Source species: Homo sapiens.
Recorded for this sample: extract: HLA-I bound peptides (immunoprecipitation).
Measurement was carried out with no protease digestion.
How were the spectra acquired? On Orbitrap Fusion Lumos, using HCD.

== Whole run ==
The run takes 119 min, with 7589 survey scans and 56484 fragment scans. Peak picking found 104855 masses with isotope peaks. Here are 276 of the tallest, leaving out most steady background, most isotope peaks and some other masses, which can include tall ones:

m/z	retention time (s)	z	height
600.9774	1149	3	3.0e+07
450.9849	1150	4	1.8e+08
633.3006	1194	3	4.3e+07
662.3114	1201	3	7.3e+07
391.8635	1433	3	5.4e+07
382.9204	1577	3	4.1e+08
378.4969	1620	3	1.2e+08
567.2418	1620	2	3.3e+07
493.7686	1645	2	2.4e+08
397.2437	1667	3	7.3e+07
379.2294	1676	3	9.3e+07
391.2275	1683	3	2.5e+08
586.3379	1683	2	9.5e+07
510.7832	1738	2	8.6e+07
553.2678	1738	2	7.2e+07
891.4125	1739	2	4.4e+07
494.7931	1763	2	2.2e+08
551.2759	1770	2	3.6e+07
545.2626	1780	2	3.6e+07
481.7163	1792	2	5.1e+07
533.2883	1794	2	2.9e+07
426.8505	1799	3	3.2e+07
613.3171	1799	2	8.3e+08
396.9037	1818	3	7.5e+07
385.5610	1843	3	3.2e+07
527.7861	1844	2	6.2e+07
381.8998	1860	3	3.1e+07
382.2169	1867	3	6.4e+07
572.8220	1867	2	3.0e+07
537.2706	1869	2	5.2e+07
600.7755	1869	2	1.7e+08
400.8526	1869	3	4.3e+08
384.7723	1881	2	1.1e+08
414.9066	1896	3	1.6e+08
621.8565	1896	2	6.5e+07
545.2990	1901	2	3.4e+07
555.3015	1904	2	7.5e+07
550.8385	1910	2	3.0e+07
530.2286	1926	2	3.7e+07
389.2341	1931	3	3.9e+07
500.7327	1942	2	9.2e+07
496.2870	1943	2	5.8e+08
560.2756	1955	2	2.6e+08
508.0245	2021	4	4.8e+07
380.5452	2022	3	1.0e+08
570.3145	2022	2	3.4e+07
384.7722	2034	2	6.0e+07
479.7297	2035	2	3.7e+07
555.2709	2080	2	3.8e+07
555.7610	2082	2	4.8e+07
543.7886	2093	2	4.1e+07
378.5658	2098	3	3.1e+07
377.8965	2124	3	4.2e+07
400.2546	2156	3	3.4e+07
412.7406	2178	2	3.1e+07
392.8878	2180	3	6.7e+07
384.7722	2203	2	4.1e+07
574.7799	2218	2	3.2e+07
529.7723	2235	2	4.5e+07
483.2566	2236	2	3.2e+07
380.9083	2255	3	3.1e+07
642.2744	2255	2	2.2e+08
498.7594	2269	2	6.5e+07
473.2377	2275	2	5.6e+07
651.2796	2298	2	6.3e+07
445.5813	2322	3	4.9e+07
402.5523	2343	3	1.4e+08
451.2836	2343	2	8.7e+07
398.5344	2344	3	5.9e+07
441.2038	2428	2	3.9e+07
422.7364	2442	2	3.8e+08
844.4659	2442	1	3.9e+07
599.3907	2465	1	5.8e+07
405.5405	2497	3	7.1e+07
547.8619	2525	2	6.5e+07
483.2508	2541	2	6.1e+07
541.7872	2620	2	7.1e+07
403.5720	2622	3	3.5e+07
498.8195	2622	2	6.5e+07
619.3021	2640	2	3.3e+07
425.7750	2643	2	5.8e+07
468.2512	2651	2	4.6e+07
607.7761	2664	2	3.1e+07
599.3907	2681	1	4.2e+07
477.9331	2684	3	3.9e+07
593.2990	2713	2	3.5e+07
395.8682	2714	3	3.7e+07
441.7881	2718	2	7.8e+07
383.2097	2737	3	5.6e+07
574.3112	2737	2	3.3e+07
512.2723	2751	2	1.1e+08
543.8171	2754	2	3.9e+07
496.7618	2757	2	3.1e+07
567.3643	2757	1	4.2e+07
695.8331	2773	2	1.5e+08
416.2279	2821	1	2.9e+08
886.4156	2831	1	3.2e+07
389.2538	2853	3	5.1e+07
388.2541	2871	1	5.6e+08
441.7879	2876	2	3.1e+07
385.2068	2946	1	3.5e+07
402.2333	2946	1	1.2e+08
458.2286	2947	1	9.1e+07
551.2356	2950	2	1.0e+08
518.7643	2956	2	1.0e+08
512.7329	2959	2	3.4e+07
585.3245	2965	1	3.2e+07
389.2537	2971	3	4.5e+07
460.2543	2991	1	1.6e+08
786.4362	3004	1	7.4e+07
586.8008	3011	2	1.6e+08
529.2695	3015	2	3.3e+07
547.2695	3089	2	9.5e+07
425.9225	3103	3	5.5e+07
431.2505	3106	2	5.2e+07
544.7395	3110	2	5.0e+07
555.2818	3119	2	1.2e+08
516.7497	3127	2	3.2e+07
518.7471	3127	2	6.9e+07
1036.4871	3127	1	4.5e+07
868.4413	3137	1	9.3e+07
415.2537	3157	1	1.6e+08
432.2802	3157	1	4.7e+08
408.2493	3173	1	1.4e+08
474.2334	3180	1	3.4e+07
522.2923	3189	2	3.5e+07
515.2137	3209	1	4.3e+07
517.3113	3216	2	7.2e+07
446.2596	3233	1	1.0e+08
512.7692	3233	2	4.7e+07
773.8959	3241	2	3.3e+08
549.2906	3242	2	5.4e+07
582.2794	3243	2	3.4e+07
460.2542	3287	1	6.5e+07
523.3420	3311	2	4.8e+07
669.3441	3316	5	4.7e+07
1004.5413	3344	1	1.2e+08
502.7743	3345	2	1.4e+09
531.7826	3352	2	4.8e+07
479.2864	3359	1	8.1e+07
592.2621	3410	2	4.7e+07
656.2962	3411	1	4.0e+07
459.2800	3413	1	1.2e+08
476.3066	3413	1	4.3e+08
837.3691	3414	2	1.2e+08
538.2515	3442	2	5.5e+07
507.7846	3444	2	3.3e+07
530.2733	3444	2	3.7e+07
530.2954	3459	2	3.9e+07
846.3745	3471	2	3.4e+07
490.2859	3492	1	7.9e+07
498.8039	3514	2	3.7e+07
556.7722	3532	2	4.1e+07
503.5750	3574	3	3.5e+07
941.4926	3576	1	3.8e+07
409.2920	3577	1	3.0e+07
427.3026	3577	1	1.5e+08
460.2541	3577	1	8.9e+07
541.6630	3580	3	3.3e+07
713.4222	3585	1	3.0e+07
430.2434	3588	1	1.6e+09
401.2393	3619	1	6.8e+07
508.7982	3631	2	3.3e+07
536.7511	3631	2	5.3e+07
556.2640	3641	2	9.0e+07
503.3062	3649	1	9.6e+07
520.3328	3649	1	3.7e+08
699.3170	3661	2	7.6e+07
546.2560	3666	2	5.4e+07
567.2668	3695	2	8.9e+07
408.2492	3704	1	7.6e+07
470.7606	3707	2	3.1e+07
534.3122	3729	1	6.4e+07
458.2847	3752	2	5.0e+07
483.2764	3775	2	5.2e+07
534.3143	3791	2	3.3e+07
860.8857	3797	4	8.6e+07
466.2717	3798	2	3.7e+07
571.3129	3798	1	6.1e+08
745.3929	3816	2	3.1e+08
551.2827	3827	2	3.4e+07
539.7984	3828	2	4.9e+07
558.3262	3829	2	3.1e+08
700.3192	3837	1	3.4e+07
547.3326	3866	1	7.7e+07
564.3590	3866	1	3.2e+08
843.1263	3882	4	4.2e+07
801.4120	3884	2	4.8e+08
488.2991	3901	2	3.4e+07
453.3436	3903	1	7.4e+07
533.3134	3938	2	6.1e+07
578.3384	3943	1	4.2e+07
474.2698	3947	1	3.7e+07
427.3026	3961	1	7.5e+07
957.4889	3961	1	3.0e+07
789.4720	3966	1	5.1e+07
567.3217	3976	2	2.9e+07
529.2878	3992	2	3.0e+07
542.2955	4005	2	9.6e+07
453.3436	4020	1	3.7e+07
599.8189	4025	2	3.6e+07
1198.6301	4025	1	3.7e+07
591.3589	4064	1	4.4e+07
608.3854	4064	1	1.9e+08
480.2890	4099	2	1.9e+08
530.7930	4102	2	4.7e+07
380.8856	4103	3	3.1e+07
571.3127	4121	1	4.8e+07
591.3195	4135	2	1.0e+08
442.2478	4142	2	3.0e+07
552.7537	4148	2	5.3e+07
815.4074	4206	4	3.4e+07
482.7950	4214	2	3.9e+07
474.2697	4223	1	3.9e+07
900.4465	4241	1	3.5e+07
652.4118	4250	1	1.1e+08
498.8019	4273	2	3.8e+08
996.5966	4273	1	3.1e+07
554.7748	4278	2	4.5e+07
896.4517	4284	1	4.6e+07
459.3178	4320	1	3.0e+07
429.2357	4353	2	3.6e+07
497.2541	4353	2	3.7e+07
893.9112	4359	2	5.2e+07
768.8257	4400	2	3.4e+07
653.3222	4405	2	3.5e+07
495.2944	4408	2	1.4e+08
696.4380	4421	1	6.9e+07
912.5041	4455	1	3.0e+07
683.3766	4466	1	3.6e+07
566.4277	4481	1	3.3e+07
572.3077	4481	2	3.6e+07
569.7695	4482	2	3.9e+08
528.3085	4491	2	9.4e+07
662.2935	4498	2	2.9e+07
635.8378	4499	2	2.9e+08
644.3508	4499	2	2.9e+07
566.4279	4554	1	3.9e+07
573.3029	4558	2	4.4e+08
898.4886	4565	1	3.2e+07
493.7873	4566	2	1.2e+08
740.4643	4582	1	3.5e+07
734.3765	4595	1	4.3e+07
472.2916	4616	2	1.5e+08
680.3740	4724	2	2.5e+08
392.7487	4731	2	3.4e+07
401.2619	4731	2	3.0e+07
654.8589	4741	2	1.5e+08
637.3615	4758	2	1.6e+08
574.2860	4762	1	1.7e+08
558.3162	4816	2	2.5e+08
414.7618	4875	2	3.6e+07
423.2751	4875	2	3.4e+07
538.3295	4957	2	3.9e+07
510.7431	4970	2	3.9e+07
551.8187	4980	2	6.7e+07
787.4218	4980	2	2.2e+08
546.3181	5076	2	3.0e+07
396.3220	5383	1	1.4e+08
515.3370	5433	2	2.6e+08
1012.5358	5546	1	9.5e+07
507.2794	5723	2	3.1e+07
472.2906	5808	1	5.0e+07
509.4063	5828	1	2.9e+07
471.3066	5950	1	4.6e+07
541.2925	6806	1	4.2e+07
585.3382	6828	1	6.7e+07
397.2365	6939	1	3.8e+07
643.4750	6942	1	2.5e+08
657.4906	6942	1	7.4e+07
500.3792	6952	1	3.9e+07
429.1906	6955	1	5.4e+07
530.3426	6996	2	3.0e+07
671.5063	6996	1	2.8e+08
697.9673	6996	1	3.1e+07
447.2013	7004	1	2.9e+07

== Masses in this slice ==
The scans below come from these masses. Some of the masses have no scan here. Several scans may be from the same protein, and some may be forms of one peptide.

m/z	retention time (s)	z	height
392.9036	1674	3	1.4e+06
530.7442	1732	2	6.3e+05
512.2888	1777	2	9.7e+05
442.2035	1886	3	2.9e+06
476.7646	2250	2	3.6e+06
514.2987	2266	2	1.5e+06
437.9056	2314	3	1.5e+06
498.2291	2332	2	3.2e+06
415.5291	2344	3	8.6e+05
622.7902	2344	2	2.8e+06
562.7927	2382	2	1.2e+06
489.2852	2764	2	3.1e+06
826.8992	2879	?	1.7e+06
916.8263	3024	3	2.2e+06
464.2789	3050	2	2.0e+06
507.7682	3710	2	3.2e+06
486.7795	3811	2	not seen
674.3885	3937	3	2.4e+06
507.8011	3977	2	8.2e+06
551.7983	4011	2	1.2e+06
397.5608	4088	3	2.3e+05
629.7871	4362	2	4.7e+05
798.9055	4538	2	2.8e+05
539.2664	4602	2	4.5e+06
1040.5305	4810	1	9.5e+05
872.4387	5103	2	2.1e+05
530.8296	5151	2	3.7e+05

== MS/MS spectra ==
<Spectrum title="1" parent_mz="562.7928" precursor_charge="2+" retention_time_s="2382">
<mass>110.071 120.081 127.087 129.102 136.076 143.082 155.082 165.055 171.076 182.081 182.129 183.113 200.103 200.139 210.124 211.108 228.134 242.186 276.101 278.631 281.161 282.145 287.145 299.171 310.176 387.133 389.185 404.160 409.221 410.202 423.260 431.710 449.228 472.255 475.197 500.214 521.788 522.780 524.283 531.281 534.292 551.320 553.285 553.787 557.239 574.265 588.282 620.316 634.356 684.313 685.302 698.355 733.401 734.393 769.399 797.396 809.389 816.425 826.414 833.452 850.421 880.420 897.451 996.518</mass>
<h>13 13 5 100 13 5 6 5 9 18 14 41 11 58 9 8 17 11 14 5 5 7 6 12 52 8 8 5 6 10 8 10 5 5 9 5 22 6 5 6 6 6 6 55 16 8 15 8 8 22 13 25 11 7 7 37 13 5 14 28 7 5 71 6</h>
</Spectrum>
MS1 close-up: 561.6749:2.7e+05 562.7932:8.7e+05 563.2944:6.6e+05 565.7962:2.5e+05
Assignment: QVAQM(ox)QLKY 99%
Source protein: Spermidine synthase (SRM, P19623)
Peaks accounted for:
Imm-Y: 136.076
y1: 182.081
internal AQ: 200.103
a2: 200.139
b2-H2O: 210.124
b2-NH3: 211.108
b2: 228.134
internal LK: 242.186
internal QM(ox): 276.101
b3-H2O: 281.161
b3-NH3: 282.145
b3: 299.171
y2: 310.176
internal M(ox)QL: 389.185
internal QM(ox)Q: 404.160
b4-H2O: 409.221
b4-NH3: 410.202
y3: 423.260
y7++: 449.228
b8++: 472.255
internal AQM(ox)Q: 475.197
y4-NH3: 534.292
y4: 551.320
parent-H2O++: 553.787
b5-NH3: 557.239
b5: 574.265
y5-CH4SO: 634.356
b6-H2O: 684.313
b6-NH3: 685.302
y5: 698.355
b7-H2O: 797.396
y6-NH3: 809.389
y6: 826.414
y7-CH4SO: 833.452
y7-NH3: 880.420
y7: 897.451
y8: 996.518

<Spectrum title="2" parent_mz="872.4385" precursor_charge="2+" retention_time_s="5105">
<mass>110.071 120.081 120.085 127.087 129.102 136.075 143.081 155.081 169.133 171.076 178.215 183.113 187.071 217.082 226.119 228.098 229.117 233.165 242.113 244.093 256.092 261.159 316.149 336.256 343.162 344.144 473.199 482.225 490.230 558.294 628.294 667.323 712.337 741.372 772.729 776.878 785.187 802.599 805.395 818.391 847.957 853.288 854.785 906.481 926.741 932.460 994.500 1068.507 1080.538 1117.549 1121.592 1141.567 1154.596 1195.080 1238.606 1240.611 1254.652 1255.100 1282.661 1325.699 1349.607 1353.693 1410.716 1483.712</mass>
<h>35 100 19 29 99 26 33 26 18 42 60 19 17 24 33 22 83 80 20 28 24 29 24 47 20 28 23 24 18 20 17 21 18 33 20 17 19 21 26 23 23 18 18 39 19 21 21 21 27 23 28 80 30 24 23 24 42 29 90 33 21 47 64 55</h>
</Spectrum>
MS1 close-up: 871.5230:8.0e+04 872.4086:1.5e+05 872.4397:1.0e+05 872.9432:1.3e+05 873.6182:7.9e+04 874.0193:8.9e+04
Assignment: FIDNIFRFTQAGSEV 99%
Source protein: ATP synthase F(1) complex subunit beta, mitochondrial (ATP5F1B, P06576)
Peaks accounted for:
Imm-F: 120.081
internal SE: 217.082
y2-H2O: 229.117
a2: 233.165
b2: 261.159
y3-H2O: 316.149
internal IDN: 343.162
b4-NH3: 473.199
b4: 490.230
b14-NH3++: 805.395
b7: 906.481
y9: 994.500
y10: 1141.567
b9: 1154.596
y11: 1254.652
b10: 1282.661
a11: 1325.699
b11: 1353.693
b12: 1410.716
y13: 1483.712

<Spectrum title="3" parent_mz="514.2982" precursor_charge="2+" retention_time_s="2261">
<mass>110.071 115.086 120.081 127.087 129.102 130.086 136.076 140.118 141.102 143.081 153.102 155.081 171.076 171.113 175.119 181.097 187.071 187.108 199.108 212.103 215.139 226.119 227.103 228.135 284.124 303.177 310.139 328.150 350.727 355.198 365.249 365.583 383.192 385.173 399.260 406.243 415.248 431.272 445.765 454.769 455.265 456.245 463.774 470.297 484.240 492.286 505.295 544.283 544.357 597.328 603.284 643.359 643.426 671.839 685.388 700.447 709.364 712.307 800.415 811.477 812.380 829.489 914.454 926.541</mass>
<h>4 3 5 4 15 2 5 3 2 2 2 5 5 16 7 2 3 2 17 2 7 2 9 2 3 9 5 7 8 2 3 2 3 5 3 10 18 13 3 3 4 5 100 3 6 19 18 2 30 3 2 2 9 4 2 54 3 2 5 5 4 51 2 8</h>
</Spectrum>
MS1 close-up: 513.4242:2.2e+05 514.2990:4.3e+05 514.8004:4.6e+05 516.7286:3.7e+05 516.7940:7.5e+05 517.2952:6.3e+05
Assignment: TPEGVIKQR 99%
Source protein: Rap guanine nucleotide exchange factor 2 (RAPGEF2, Q9Y4G8) (or a close relative)
Peaks accounted for:
a2: 171.113
y1: 175.119
b2-H2O: 181.097
internal EG: 187.071
b2: 199.108
internal PE: 227.103
internal PEG: 284.124
y2: 303.177
b3-H2O: 310.139
b3: 328.150
y6++: 350.727
internal PEGV: 383.192
b4: 385.173
y7-H2O++: 406.243
y7++: 415.248
y3: 431.272
y8-H2O++: 454.769
y8-NH3++: 455.265
a5: 456.245
y8++: 463.774
b5: 484.240
parent-H2O++: 505.295
y4: 544.357
b6: 597.328
y5: 643.426
y6: 700.447
y7-H2O: 811.477
y7: 829.489
y8: 926.541

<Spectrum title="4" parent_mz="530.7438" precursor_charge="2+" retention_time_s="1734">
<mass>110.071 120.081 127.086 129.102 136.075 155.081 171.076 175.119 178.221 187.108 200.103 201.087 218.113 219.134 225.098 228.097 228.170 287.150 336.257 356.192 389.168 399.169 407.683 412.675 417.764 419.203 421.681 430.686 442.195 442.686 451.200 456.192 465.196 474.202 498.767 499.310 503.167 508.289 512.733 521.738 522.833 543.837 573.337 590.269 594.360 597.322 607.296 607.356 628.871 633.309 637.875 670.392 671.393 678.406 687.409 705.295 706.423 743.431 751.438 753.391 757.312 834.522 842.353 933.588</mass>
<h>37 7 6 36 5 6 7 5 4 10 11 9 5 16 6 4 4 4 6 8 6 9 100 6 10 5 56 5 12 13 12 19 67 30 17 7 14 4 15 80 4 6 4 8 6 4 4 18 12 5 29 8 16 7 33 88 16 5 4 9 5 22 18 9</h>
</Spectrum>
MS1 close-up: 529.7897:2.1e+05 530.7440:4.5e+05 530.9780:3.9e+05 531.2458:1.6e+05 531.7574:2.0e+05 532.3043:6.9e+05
Assignment: FRDGNDHSL 99%
Source protein: Complement C2 (C2, P06681)
Peaks accounted for:
Imm-H: 110.071
Imm-F: 120.081
y2: 219.134
internal HS: 225.098
b2-NH3: 287.150
y3: 356.192
b7-H2O++: 412.675
b3: 419.203
b7++: 421.681
b8-H2O++: 456.192
b8++: 465.196
parent-H2O++: 521.738
b5: 590.269
b6: 705.295
y7: 757.312
b7: 842.353
Apparently also in the isolation window: KVKVVYVAR, 2+, precursor 531.35. Ions: y1 175.119, b2 228.170, y4 508.289, y5 607.356, y6 706.423, y7 834.522, y8 933.588

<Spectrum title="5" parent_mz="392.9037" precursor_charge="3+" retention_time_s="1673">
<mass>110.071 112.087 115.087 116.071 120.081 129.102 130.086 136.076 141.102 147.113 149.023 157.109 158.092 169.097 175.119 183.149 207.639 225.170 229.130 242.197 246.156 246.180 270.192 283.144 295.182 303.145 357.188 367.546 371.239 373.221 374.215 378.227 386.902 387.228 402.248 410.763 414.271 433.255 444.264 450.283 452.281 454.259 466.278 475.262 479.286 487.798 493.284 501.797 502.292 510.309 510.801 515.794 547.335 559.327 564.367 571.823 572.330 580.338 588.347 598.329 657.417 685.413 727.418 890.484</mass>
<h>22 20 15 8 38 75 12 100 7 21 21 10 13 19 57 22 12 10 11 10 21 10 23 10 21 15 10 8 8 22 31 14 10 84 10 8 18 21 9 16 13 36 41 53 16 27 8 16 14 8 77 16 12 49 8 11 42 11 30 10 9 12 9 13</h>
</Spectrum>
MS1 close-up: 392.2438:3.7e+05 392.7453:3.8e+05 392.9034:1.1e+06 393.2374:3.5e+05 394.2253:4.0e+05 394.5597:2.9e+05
Assignment: RIYRLTQAR 99%
Source protein: Interferon-induced GTP-binding protein Mx2 (MX2, P20592)
Peaks accounted for:
Imm-R-NH3: 112.087
Imm-Y: 136.076
y1-H2O: 157.109
y1-NH3: 158.092
y1: 175.119
y2-NH3: 229.130
a2: 242.197
y2: 246.156
b2: 270.192
b4++: 295.182
y3-NH3: 357.188
internal RLT: 371.239
y3: 374.215
parent-H2O+++: 386.902
parent-NH3+++: 387.228
b6++: 402.248
b3: 433.255
y7++: 454.259
b7++: 466.278
y4: 475.262
b8-NH3++: 493.284
b8++: 501.797
y8-NH3++: 502.292
y8++: 510.801
b4-NH3: 572.330
y5: 588.347
b5-NH3: 685.413
y6-NH3: 727.418
y7-NH3: 890.484

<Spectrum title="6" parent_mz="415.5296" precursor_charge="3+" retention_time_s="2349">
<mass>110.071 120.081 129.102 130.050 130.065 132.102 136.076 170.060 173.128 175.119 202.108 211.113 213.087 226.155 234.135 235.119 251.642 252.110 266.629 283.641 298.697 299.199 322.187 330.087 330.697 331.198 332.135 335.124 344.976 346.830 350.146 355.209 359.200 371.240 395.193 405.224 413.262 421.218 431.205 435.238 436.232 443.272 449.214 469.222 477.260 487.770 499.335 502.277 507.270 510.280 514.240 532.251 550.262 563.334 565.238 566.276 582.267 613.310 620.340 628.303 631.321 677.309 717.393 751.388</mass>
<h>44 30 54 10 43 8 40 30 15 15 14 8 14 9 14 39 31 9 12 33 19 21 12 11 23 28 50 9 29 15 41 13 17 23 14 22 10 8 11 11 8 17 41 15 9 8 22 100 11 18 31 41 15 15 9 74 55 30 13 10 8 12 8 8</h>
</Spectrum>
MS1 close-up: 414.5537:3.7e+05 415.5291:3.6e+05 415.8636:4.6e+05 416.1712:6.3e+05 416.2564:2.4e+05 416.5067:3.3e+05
Assignment: HPDVTEPM(ox)RF 99%
Source protein: Ral GTPase-activating protein subunit alpha-2 (RALGAPA2, Q2PPJ7)
Peaks accounted for:
Imm-H: 110.071
Imm-F: 120.081
b2: 235.119
y4-CH4SO++: 251.642
b5-H2O++: 266.629
y4++: 283.641
y2: 322.187
b3-H2O: 332.135
b3: 350.146
y3-CH4SO: 405.224
a4: 421.218
b4-H2O: 431.205
b4: 449.214
y3: 469.222
y4-CH4SO: 502.277
b5-H2O: 532.251
b5: 550.262
y4: 566.276
y5-CH4SO: 631.321
y5-H2O: 677.309

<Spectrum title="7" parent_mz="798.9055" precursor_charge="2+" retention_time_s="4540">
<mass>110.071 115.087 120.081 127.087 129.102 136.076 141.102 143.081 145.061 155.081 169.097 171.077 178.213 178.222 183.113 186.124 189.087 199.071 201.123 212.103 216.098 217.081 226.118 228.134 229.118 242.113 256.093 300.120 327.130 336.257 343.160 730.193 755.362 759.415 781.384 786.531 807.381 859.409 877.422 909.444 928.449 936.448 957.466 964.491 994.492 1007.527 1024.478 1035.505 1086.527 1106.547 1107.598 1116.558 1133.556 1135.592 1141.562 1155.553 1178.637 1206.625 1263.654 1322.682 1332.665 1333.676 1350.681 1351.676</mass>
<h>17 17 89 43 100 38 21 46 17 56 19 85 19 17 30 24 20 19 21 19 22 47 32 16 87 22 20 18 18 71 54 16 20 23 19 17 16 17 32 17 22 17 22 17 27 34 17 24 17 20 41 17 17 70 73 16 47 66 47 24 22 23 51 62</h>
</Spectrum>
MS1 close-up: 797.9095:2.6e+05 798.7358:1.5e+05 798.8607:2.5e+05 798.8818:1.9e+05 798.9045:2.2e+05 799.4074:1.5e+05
Compared with scan 2, the neutral mass is about 147.07 Da lighter. Recurring here: scan 2's y9 and y10. Moved by the same mass: that scan's b4 to 343.160 (b3 here), b7 to 759.415 (b6 here), b9 to 1007.527 (b8 here), b10 to 1135.592 (b9 here), b11 to 1206.625 (b10 here).
Assignment: IDNIFRFTQAGSEV 99%
Source protein: ATP synthase F(1) complex subunit beta, mitochondrial (ATP5F1B, P06576)
Peaks accounted for:
Imm-F: 120.081
a2: 201.123
internal AGS: 216.098
b2: 229.118
b3: 343.160
b6: 759.415
y9: 994.492
b8: 1007.527
a9: 1107.598
b9: 1135.592
y10: 1141.562
a10: 1178.637
b10: 1206.625
b11: 1263.654
a12: 1322.682
b12-H2O: 1332.665
b12-H2O isotope: 1333.676
b12: 1350.681
y12-NH3: 1351.676

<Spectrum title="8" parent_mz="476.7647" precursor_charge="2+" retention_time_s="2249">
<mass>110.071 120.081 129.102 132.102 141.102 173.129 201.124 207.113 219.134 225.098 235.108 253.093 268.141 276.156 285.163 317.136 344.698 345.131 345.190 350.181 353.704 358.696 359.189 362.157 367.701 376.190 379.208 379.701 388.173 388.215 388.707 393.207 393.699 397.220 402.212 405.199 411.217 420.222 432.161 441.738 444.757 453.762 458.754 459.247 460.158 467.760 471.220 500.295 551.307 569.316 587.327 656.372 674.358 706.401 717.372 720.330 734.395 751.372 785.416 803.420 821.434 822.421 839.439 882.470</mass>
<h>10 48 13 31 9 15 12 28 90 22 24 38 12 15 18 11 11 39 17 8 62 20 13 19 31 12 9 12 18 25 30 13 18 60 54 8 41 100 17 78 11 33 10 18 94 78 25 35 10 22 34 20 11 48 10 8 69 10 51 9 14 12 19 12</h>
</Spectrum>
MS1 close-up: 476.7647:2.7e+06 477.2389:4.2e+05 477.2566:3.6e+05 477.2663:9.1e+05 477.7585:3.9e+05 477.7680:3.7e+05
Assignment: QRSKSFSL 99%
Source protein: LIM domain-containing protein 2 (LIMD2, Q9BT23)
Peaks accounted for:
Imm-F: 120.081
y1: 132.102
y2-H2O: 201.124
y2: 219.134
b2-NH3: 268.141
b6-H2O++: 358.696
b6-NH3++: 359.189
b6++: 367.701
b7-H2O++: 402.212
b7++: 411.217
parent-H2O++: 467.760
b4: 500.295
b5-H2O: 569.316
b5: 587.327
a6: 706.401
b6-NH3: 717.372
b6: 734.395
b7-H2O: 803.420
b7: 821.434
Apparently also in the isolation window: APEERPAAL, 2+, precursor 477.26. Ions: y6 656.372, b7 751.372, y7 785.416, y8 882.470

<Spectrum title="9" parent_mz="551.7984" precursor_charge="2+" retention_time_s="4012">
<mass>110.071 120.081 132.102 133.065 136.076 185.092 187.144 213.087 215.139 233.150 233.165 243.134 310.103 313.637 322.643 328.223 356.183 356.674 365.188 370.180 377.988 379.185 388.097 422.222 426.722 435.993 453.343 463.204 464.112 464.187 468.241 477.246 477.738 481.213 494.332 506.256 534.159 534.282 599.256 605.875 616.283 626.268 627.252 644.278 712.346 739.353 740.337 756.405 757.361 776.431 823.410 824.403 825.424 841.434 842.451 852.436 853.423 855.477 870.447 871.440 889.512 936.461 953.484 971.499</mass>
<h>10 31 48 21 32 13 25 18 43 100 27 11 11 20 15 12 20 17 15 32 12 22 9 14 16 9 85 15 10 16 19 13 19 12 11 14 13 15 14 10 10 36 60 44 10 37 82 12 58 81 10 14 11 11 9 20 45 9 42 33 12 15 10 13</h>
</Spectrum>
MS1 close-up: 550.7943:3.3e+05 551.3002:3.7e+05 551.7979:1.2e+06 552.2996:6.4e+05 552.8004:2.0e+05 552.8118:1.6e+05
Assignment: QQSHYILTL 98%
Source protein: Ral GTPase-activating protein subunit alpha-2 (RALGAPA2, Q2PPJ7)
Peaks accounted for:
Imm-H: 110.071
y1: 132.102
Imm-Y: 136.076
y2-H2O: 215.139
y2: 233.150
b5-H2O++: 313.637
b5++: 322.643
y3-H2O: 328.223
b6-H2O++: 370.180
b6++: 379.185
b7-H2O++: 426.722
b4-H2O: 463.204
b4-NH3: 464.187
b8-H2O++: 477.246
b8-NH3++: 477.738
b4: 481.213
a5: 616.283
b5-H2O: 626.268
b5-NH3: 627.252
b5: 644.278
b6-H2O: 739.353
b6-NH3: 740.337
b6: 757.361
a7: 842.451
b7-H2O: 852.436
b7-NH3: 853.423
b7: 870.447
b8-H2O: 953.484
b8: 971.499

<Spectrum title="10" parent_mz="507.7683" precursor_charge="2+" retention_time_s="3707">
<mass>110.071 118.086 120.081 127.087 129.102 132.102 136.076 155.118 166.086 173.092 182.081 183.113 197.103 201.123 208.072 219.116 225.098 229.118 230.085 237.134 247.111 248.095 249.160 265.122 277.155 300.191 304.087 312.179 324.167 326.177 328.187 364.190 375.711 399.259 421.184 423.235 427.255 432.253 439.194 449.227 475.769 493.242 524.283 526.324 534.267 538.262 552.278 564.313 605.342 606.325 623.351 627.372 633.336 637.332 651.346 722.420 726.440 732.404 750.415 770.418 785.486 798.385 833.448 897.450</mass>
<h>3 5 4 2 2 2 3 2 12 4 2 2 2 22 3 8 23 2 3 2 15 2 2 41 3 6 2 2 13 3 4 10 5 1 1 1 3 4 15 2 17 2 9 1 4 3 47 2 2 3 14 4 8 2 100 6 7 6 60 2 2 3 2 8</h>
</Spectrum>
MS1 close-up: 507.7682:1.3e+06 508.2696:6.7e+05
Assignment: SHVDLVVM(ox)V 99%
Source protein: Serine--tRNA ligase, cytoplasmic (SARS1, P49591)
Peaks accounted for:
Imm-H: 110.071
y1: 118.086
a2: 197.103
y2-CH4SO: 201.123
b2: 225.098
internal DL: 229.118
internal HV: 237.134
y2-H2O: 247.111
y2: 265.122
y3-CH4SO: 300.191
b3: 324.167
b6++: 326.177
internal VDL: 328.187
y3: 364.190
b7++: 375.711
y4-CH4SO: 399.259
b4-H2O: 421.184
internal VDLV: 427.255
b4: 439.194
b8++: 449.227
parent-CH4SO++: 475.769
a5: 524.283
b5-H2O: 534.267
b5: 552.278
a6: 623.351
y6-CH4SO: 627.372
b6-H2O: 633.336
b6: 651.346
a7: 722.420
y7-CH4SO: 726.440
b7-H2O: 732.404
b7: 750.415
b8-CH4SO: 833.448
b8: 897.450

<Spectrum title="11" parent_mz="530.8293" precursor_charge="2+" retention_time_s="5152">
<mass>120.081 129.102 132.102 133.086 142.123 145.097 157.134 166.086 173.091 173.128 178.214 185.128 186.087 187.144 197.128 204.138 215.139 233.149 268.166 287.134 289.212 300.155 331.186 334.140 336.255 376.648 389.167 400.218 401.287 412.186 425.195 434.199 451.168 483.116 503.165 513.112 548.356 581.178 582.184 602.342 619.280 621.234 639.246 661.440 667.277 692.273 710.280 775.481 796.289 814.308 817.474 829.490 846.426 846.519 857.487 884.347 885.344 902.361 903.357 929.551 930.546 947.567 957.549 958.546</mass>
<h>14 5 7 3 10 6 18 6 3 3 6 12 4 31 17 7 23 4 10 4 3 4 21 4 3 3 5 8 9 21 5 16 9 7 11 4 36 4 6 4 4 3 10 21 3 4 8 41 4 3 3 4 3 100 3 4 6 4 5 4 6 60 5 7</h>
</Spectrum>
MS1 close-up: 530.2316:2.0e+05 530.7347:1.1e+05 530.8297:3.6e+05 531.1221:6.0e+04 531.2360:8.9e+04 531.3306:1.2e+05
Assignment: ITANLFRIL 99%
Source protein: Alpha-mannosidase 2 (MAN2A1, Q16706)
Peaks accounted for:
Imm-F: 120.081
y1: 132.102
internal TA-CO: 145.097
internal TA: 173.091
internal AN: 186.087
a2: 187.144
b2-H2O: 197.128
b2: 215.139
b3-H2O: 268.166
internal TAN: 287.134
b4: 400.218
y3: 401.287
y4: 548.356
y5: 661.440
y6: 775.481
y7-NH3: 829.490
y7: 846.519
b8: 929.551
y8-NH3: 930.546
y8: 947.567

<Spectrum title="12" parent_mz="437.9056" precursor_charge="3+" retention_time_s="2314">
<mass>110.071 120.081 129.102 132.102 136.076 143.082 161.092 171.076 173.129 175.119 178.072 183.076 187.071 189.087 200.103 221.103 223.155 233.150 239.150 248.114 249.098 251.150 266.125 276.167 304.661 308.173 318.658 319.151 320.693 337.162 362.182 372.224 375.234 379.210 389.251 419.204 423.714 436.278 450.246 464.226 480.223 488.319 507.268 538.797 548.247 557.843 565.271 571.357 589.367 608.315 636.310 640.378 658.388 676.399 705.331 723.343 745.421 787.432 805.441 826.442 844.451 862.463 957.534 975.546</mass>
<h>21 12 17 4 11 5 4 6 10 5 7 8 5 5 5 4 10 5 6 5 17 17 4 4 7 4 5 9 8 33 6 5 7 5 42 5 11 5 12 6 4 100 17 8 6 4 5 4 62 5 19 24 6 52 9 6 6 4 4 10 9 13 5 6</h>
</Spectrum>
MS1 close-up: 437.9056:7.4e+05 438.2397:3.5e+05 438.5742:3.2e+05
Assignment: AQHLGESTVRTI 99%
Source protein: ATP synthase F(1) complex subunit beta, mitochondrial (ATP5F1B, P06576)
Peaks accounted for:
Imm-H: 110.071
y1: 132.102
internal ST-CO: 161.092
internal ST-H2O: 171.076
b2-NH3: 183.076
internal GE: 187.071
internal ST: 189.087
b2: 200.103
internal HL-CO: 223.155
y2: 233.150
internal HL: 251.150
internal QH: 266.125
internal HLG: 308.173
b6++: 318.658
b3-H2O: 319.151
b3: 337.162
y3-NH3: 372.224
internal QHL: 379.210
y3: 389.251
b4: 450.246
y4: 488.319
b5: 507.268
y5-H2O: 571.357
y5: 589.367
a6: 608.315
b6: 636.310
y6-H2O: 658.388
y6: 676.399
b7-H2O: 705.331
b7: 723.343
y7-H2O: 787.432
y7: 805.441
y8-H2O: 844.451
y8: 862.463
y9-H2O: 957.534
y9: 975.546

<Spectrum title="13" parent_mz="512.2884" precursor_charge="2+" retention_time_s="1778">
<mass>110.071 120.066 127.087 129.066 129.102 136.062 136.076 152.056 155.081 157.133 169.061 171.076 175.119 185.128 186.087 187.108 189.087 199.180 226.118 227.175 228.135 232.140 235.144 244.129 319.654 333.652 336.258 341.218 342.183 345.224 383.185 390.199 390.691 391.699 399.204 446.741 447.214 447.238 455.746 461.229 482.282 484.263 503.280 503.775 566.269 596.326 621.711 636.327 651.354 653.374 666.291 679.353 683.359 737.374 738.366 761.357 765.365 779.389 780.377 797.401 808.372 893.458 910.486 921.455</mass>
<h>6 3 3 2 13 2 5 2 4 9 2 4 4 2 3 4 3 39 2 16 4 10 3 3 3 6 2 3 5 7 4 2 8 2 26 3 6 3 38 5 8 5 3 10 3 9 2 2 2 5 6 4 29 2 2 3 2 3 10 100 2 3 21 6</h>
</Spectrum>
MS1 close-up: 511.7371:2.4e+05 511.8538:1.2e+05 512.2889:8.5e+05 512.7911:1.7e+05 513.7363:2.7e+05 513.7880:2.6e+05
Assignment: ILNSNHIGR 99%
Source protein: Large ribosomal subunit protein uL2m (MRPL2, Q5T653)
Peaks accounted for:
Imm-H: 110.071
y1: 175.119
a2: 199.180
b2: 227.175
internal LN: 228.135
y2: 232.140
b3: 341.218
y6++: 342.183
y3: 345.224
y7-H2O++: 390.199
y7-NH3++: 390.691
y7++: 399.204
y8-H2O++: 446.741
y8++: 455.746
y4: 482.282
parent-H2O++: 503.280
parent-NH3++: 503.775
y5: 596.326
a6: 651.354
b6: 679.353
y6: 683.359
y7-H2O: 779.389
y7-NH3: 780.377
y7: 797.401
y8-NH3: 893.458
y8: 910.486

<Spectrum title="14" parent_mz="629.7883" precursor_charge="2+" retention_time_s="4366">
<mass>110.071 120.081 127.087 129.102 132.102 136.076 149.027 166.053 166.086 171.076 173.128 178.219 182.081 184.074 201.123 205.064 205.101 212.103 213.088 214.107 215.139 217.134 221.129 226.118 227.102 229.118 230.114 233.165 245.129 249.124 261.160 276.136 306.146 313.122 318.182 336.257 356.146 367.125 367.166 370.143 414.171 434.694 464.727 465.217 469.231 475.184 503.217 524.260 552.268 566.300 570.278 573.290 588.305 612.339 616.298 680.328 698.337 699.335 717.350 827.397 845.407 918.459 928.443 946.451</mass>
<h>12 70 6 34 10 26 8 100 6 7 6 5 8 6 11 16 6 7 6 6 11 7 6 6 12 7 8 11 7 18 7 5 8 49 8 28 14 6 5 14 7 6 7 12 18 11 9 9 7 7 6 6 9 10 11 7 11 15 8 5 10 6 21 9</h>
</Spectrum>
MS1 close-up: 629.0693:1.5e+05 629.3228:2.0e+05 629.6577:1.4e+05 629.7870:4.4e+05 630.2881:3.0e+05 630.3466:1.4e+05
Assignment: FPEELTQTFM(ox) 99%
Source protein: Elongation factor 1-gamma (EEF1G, P26641)
Peaks accounted for:
Imm-F: 120.081
y1: 166.053
internal TQ-H2O: 212.103
internal LT: 215.139
a2: 217.134
internal PE: 227.102
internal TQ: 230.114
b2: 245.129
y2-CH4SO: 249.124
y2: 313.122
internal PEE: 356.146
y3: 414.171
internal PEEL: 469.231
b4: 503.217
internal PEELT: 570.278
a5: 588.305
b5: 616.298
internal PEELTQ: 698.337
b6-H2O: 699.335
b6: 717.350
b7-H2O: 827.397
b7: 845.407
a8: 918.459
b8-H2O: 928.443
b8: 946.451

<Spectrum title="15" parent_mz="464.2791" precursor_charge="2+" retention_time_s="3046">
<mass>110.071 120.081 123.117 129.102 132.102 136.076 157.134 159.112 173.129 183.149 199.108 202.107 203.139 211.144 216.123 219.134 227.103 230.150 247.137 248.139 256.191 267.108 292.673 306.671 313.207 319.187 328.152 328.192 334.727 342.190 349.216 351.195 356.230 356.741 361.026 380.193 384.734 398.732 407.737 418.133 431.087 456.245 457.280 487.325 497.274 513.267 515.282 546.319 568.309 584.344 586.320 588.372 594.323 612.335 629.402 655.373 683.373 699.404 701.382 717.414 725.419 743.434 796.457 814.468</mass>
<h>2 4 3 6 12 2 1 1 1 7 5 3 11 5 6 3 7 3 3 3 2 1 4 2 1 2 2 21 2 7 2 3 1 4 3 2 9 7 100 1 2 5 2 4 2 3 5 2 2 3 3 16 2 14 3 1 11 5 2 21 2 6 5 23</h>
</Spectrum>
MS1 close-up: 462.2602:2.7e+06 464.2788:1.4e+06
Assignment: LPETKGVAL 98%
Source protein: Solute carrier family 22 member 1 (SLC22A1, O15245)
Peaks accounted for:
y1: 132.102
a2: 183.149
internal PE-CO: 199.108
y2: 203.139
b2: 211.144
internal PE: 227.103
internal TK: 230.150
internal PET: 328.152
internal KGVA: 356.230
b8++: 398.732
y8++: 407.737
internal PETK: 456.245
y5: 487.325
internal PETKG: 513.267
y6: 588.372
internal PETKGV: 612.335
y7-H2O: 699.404
y7: 717.414
b7: 725.419
b8: 796.457
y8: 814.468

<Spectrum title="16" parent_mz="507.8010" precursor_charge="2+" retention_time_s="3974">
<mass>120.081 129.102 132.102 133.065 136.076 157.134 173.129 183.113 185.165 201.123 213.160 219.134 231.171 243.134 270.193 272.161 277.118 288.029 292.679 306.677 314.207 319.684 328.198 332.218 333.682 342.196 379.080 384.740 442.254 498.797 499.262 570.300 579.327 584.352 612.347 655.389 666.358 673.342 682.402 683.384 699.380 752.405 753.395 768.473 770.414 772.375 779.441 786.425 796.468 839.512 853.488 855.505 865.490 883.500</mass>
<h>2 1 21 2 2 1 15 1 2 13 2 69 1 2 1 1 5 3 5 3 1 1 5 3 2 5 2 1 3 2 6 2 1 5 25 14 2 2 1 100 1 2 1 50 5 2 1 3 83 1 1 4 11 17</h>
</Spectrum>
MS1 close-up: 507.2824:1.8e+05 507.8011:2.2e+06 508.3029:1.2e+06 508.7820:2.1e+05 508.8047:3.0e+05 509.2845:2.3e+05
Assignment: IRDNLAISL 99%
Source protein: Ral GTPase-activating protein subunit alpha-2 (RALGAPA2, Q2PPJ7)
Peaks accounted for:
y1: 132.102
y2-H2O: 201.123
y2: 219.134
b2: 270.193
internal AIS: 272.161
b5++: 306.677
y3-H2O: 314.207
y3: 332.218
b6-NH3++: 333.682
b6++: 342.196
b8++: 442.254
parent-H2O++: 498.797
b4: 499.262
a5: 584.352
b5: 612.347
a6: 655.389
b6-NH3: 666.358
b6: 683.384
a7: 768.473
b7-NH3: 779.441
b7: 796.468
a8: 855.505
b8-H2O: 865.490
b8: 883.500

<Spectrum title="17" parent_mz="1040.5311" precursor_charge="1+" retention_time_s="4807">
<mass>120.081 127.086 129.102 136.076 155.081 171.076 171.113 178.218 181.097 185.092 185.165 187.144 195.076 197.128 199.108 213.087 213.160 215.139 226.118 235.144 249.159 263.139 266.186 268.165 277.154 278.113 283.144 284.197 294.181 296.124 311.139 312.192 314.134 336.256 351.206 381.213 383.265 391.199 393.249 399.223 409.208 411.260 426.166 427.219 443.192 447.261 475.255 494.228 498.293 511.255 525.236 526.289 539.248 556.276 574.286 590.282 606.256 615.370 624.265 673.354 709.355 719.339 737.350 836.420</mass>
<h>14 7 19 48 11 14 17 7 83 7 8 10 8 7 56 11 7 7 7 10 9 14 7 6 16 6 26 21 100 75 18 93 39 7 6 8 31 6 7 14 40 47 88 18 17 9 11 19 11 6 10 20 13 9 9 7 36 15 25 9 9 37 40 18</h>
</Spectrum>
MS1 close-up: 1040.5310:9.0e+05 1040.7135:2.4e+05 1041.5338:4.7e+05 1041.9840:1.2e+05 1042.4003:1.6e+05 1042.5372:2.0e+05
Assignment: YFDPTIVSV 99%
Source protein: Emopamil-binding protein-like (EBPL, Q9BY08)
Peaks accounted for:
Imm-F: 120.081
Imm-Y: 136.076
a2: 283.144
internal PTI-H2O: 294.181
internal DPT-H2O: 296.124
b2: 311.139
internal PTI: 312.192
internal DPT: 314.134
internal PTIV: 411.260
b3: 426.166
internal DPTI: 427.219
internal PTIVS: 498.293
b5-H2O: 606.256
y6: 615.370
b5: 624.265
a6: 709.355
b6-H2O: 719.339
b6: 737.350
b7: 836.420

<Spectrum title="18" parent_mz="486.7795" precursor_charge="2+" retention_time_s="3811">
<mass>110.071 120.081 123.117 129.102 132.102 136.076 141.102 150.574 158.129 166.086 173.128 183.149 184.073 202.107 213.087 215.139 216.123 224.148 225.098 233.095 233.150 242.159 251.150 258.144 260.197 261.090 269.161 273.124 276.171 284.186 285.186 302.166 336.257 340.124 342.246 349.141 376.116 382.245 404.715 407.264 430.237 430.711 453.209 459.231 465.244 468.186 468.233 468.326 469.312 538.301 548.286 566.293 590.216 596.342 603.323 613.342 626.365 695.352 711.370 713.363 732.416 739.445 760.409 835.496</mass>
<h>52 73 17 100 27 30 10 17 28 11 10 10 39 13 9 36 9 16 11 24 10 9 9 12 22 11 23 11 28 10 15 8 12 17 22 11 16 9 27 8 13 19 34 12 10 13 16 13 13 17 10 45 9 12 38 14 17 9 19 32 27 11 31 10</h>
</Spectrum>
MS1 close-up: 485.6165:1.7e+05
Assignment: HSDIIFKL 98%
Source protein: Cytochrome P450 4X1 (CYP4X1, Q8N118)
Peaks accounted for:
Imm-H: 110.071
Imm-F: 120.081
y1: 132.102
b2: 225.098
y2: 260.197
b3: 340.124
y3: 407.264
b4: 453.209
a5: 538.301
b5-H2O: 548.286
b5: 566.293
b6-H2O: 695.352
b6: 713.363
y7: 835.496

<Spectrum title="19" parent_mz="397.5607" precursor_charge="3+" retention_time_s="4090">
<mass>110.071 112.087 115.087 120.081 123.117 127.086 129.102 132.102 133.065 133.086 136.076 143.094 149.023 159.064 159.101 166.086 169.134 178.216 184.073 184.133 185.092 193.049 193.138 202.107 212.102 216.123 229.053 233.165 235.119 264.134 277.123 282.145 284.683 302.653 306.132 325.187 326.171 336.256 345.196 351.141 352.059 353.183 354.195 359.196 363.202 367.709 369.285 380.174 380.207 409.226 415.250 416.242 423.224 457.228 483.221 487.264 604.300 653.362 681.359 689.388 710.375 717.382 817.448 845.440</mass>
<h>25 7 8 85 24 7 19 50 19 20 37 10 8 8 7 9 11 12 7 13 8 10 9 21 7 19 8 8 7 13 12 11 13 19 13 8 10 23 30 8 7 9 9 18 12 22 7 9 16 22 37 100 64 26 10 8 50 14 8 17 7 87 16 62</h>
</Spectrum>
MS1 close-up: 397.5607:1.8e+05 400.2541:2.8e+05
Assignment: YRHFLQITL 99%
Source protein: Emopamil-binding protein-like (EBPL, Q9BY08)
Peaks accounted for:
Imm-H: 110.071
Imm-R-NH3: 112.087
Imm-F: 120.081
y1: 132.102
Imm-Y: 136.076
b4++: 302.653
b5++: 359.196
b6++: 423.224
b3: 457.228
b4: 604.300
a5: 689.388
b5: 717.382
a6: 817.448
b6: 845.440

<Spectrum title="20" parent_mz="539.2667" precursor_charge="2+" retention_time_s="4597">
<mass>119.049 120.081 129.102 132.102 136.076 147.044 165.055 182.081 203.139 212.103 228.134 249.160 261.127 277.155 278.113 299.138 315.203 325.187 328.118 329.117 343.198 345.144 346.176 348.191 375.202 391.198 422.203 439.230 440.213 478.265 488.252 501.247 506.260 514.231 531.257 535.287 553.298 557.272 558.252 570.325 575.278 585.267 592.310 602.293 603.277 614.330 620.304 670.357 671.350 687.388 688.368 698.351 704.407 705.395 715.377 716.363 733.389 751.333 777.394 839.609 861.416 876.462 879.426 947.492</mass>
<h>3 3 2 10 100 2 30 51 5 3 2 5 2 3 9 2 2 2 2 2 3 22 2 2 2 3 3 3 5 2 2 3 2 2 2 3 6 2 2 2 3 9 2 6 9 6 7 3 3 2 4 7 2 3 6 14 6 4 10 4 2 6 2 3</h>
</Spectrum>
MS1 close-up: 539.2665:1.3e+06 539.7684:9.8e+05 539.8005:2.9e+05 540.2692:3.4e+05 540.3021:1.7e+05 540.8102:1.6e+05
Assignment: YNLGTALYY 99%
Source protein: Apolipoprotein F (APOF, Q13790)
Peaks accounted for:
Imm-Y: 136.076
y1: 182.081
internal NL: 228.134
internal LY-CO: 249.160
internal LY: 277.155
b2: 278.113
internal LGTA: 343.198
y2: 345.144
internal ALY: 348.191
b3: 391.198
b5-H2O: 531.257
a6: 592.310
b6-H2O: 602.293
b6-NH3: 603.277
b6: 620.304
a7: 705.395
b7-H2O: 715.377
b7-NH3: 716.363
b7: 733.389
b8-NH3: 879.426

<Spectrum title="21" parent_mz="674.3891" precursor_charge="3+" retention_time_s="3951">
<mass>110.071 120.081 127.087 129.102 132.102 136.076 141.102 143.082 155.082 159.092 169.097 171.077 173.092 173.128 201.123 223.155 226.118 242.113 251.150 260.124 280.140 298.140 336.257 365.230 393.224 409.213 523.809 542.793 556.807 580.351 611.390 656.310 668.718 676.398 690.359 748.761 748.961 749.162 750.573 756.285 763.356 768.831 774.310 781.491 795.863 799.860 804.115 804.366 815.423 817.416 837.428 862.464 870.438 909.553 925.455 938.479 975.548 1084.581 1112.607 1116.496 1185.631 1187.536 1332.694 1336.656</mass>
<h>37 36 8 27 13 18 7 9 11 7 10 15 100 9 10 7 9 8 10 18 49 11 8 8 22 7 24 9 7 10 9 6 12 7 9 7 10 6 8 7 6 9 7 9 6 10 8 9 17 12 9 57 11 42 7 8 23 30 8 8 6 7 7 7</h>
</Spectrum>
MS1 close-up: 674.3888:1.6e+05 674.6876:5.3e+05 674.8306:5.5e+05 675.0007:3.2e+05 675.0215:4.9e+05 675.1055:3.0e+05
Against scan 12, this peptide measures about 709.45 Da heavier. The peaks in common include that scan's y1, y6, y8 and y9. Moved by the same mass: that scan's b2 to 909.553 (b8 here).
Assignment: RLVLEVAQHLGESTVRTI 90%
Source protein: ATP synthase F(1) complex subunit beta, mitochondrial (ATP5F1B, P06576)
Peaks accounted for:
Imm-H: 110.071
b2-NH3++: 127.087
y1: 132.102
b9++: 523.809
y10++: 556.807
b10++: 580.351
b5: 611.390
parent-NH3+++: 668.718
y6: 676.398
b7: 781.491
y8: 862.464
b8: 909.553
y9: 975.548
y10: 1112.607

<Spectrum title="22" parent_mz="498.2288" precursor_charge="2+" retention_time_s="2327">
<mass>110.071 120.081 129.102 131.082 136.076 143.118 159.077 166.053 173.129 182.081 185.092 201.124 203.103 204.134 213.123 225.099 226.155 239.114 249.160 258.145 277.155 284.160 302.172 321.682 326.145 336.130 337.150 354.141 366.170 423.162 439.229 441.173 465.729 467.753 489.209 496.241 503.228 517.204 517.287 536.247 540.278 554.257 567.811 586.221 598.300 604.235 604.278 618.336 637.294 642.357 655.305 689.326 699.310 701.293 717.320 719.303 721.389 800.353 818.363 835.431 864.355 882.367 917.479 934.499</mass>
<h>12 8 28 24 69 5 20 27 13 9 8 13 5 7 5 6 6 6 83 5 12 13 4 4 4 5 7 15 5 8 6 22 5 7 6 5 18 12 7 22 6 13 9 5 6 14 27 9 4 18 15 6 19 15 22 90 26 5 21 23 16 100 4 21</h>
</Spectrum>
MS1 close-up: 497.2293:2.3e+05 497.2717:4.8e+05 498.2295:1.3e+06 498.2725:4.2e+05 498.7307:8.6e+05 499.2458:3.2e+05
Assignment: IYDTHSLM(ox) 99%
Source protein: Protein lifeguard 4 (TMBIM4, Q9HC24)
Peaks accounted for:
Imm-H: 110.071
Imm-Y: 136.076
y1: 166.053
internal SL-CO: 173.129
internal SL: 201.124
internal HS: 225.099
internal TH: 239.114
a2: 249.160
b2: 277.155
y3-CH4SO: 302.172
internal THS: 326.145
internal DTH-H2O: 336.130
internal DTH: 354.141
y3: 366.170
y4-CH4SO: 439.229
internal DTHS: 441.173
y4: 503.228
internal YDTH: 517.204
y5-CH4SO: 540.278
y5: 604.278
y6-CH4SO: 655.305
a6: 689.326
b6-H2O: 699.310
y6-H2O: 701.293
b6: 717.320
y6: 719.303
y7-CH4SO: 818.363
y7-H2O: 864.355
y7: 882.367

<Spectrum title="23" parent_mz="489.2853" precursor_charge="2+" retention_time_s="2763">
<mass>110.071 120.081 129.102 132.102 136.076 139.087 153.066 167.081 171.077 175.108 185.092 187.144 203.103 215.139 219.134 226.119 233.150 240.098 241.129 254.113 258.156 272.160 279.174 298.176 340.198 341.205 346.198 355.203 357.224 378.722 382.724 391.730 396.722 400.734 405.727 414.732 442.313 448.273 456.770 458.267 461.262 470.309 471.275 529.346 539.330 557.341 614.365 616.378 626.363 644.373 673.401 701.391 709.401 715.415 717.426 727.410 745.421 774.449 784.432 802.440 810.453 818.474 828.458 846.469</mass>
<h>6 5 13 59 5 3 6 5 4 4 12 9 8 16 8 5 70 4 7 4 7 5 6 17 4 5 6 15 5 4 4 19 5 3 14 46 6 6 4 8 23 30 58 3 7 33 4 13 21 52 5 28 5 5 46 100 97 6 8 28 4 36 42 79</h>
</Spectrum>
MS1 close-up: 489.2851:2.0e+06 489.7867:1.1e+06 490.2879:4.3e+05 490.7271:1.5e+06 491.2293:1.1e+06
Assignment: TRVLSSTTL 99%
Source protein: Paralemmin-1 (PALM, O75781)
Peaks accounted for:
y1: 132.102
internal TT-CO: 175.108
internal TT-H2O: 185.092
internal TT: 203.103
y2-H2O: 215.139
y2: 233.150
b2-NH3: 241.129
b2: 258.156
b5++: 279.174
b3-NH3: 340.198
b3: 357.224
b8-H2O++: 414.732
a4: 442.313
b4: 470.309
a5: 529.346
b5-H2O: 539.330
b5: 557.341
a6: 616.378
b6-H2O: 626.363
b6: 644.373
a7: 717.426
b7-H2O: 727.410
b7: 745.421
a8: 818.474
b8-H2O: 828.458
b8: 846.469

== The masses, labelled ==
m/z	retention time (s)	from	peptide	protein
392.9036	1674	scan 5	RIYRLTQAR	MX2
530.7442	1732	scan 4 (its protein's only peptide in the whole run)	FRDGNDHSL	C2 (rests on one peptide)
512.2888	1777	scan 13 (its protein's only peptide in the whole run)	ILNSNHIGR	MRPL2 (rests on one peptide)
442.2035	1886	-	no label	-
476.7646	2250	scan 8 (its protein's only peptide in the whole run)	QRSKSFSL	LIMD2 (rests on one peptide)
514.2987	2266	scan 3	TPEGVIKQR	RAPGEF2 (or a close relative)
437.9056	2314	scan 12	AQHLGESTVRTI	ATP5F1B
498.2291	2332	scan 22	IYDTHSLM(ox)	TMBIM4
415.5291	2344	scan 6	HPDVTEPM(ox)RF	RALGAPA2
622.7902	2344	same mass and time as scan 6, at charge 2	HPDVTEPM(ox)RF	RALGAPA2
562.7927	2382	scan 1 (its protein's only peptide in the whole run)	QVAQM(ox)QLKY	SRM (rests on one peptide)
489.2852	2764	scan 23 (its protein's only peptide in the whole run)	TRVLSSTTL	PALM (rests on one peptide)
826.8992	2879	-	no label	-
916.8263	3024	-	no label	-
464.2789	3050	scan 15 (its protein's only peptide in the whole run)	LPETKGVAL	SLC22A1 (rests on one peptide)
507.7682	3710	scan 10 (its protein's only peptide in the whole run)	SHVDLVVM(ox)V	SARS1 (rests on one peptide)
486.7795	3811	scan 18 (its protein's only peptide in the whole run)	HSDIIFKL	CYP4X1 (rests on one peptide)
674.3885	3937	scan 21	RLVLEVAQHLGESTVRTI	ATP5F1B
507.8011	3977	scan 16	IRDNLAISL	RALGAPA2
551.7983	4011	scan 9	QQSHYILTL	RALGAPA2
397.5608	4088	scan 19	YRHFLQITL	EBPL
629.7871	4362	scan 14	FPEELTQTFM(ox)	EEF1G
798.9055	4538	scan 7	IDNIFRFTQAGSEV	ATP5F1B
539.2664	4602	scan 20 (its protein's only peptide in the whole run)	YNLGTALYY	APOF (rests on one peptide)
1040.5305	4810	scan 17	YFDPTIVSV	EBPL
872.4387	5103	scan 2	FIDNIFRFTQAGSEV	ATP5F1B
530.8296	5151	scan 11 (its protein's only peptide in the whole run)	ITANLFRIL	MAN2A1 (rests on one peptide)

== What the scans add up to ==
- Scans 2, 7, 12 and 21: 4 peptides of ATP synthase F(1) complex subunit beta, mitochondrial (ATP5F1B, P06576). These scans cover residues 94-111 and 304-318 of its 529 residues.
- Scans 6, 9 and 16: 3 peptides of Ral GTPase-activating protein subunit alpha-2 (RALGAPA2, Q2PPJ7). These scans cover residues 702-711, 968-976 and 1314-1322 of its 1873 residues.
- Scans 17 and 19: 2 peptides of Emopamil-binding protein-like (EBPL, Q9BY08). These scans cover residues 93-101 and 126-134 of its 206 residues.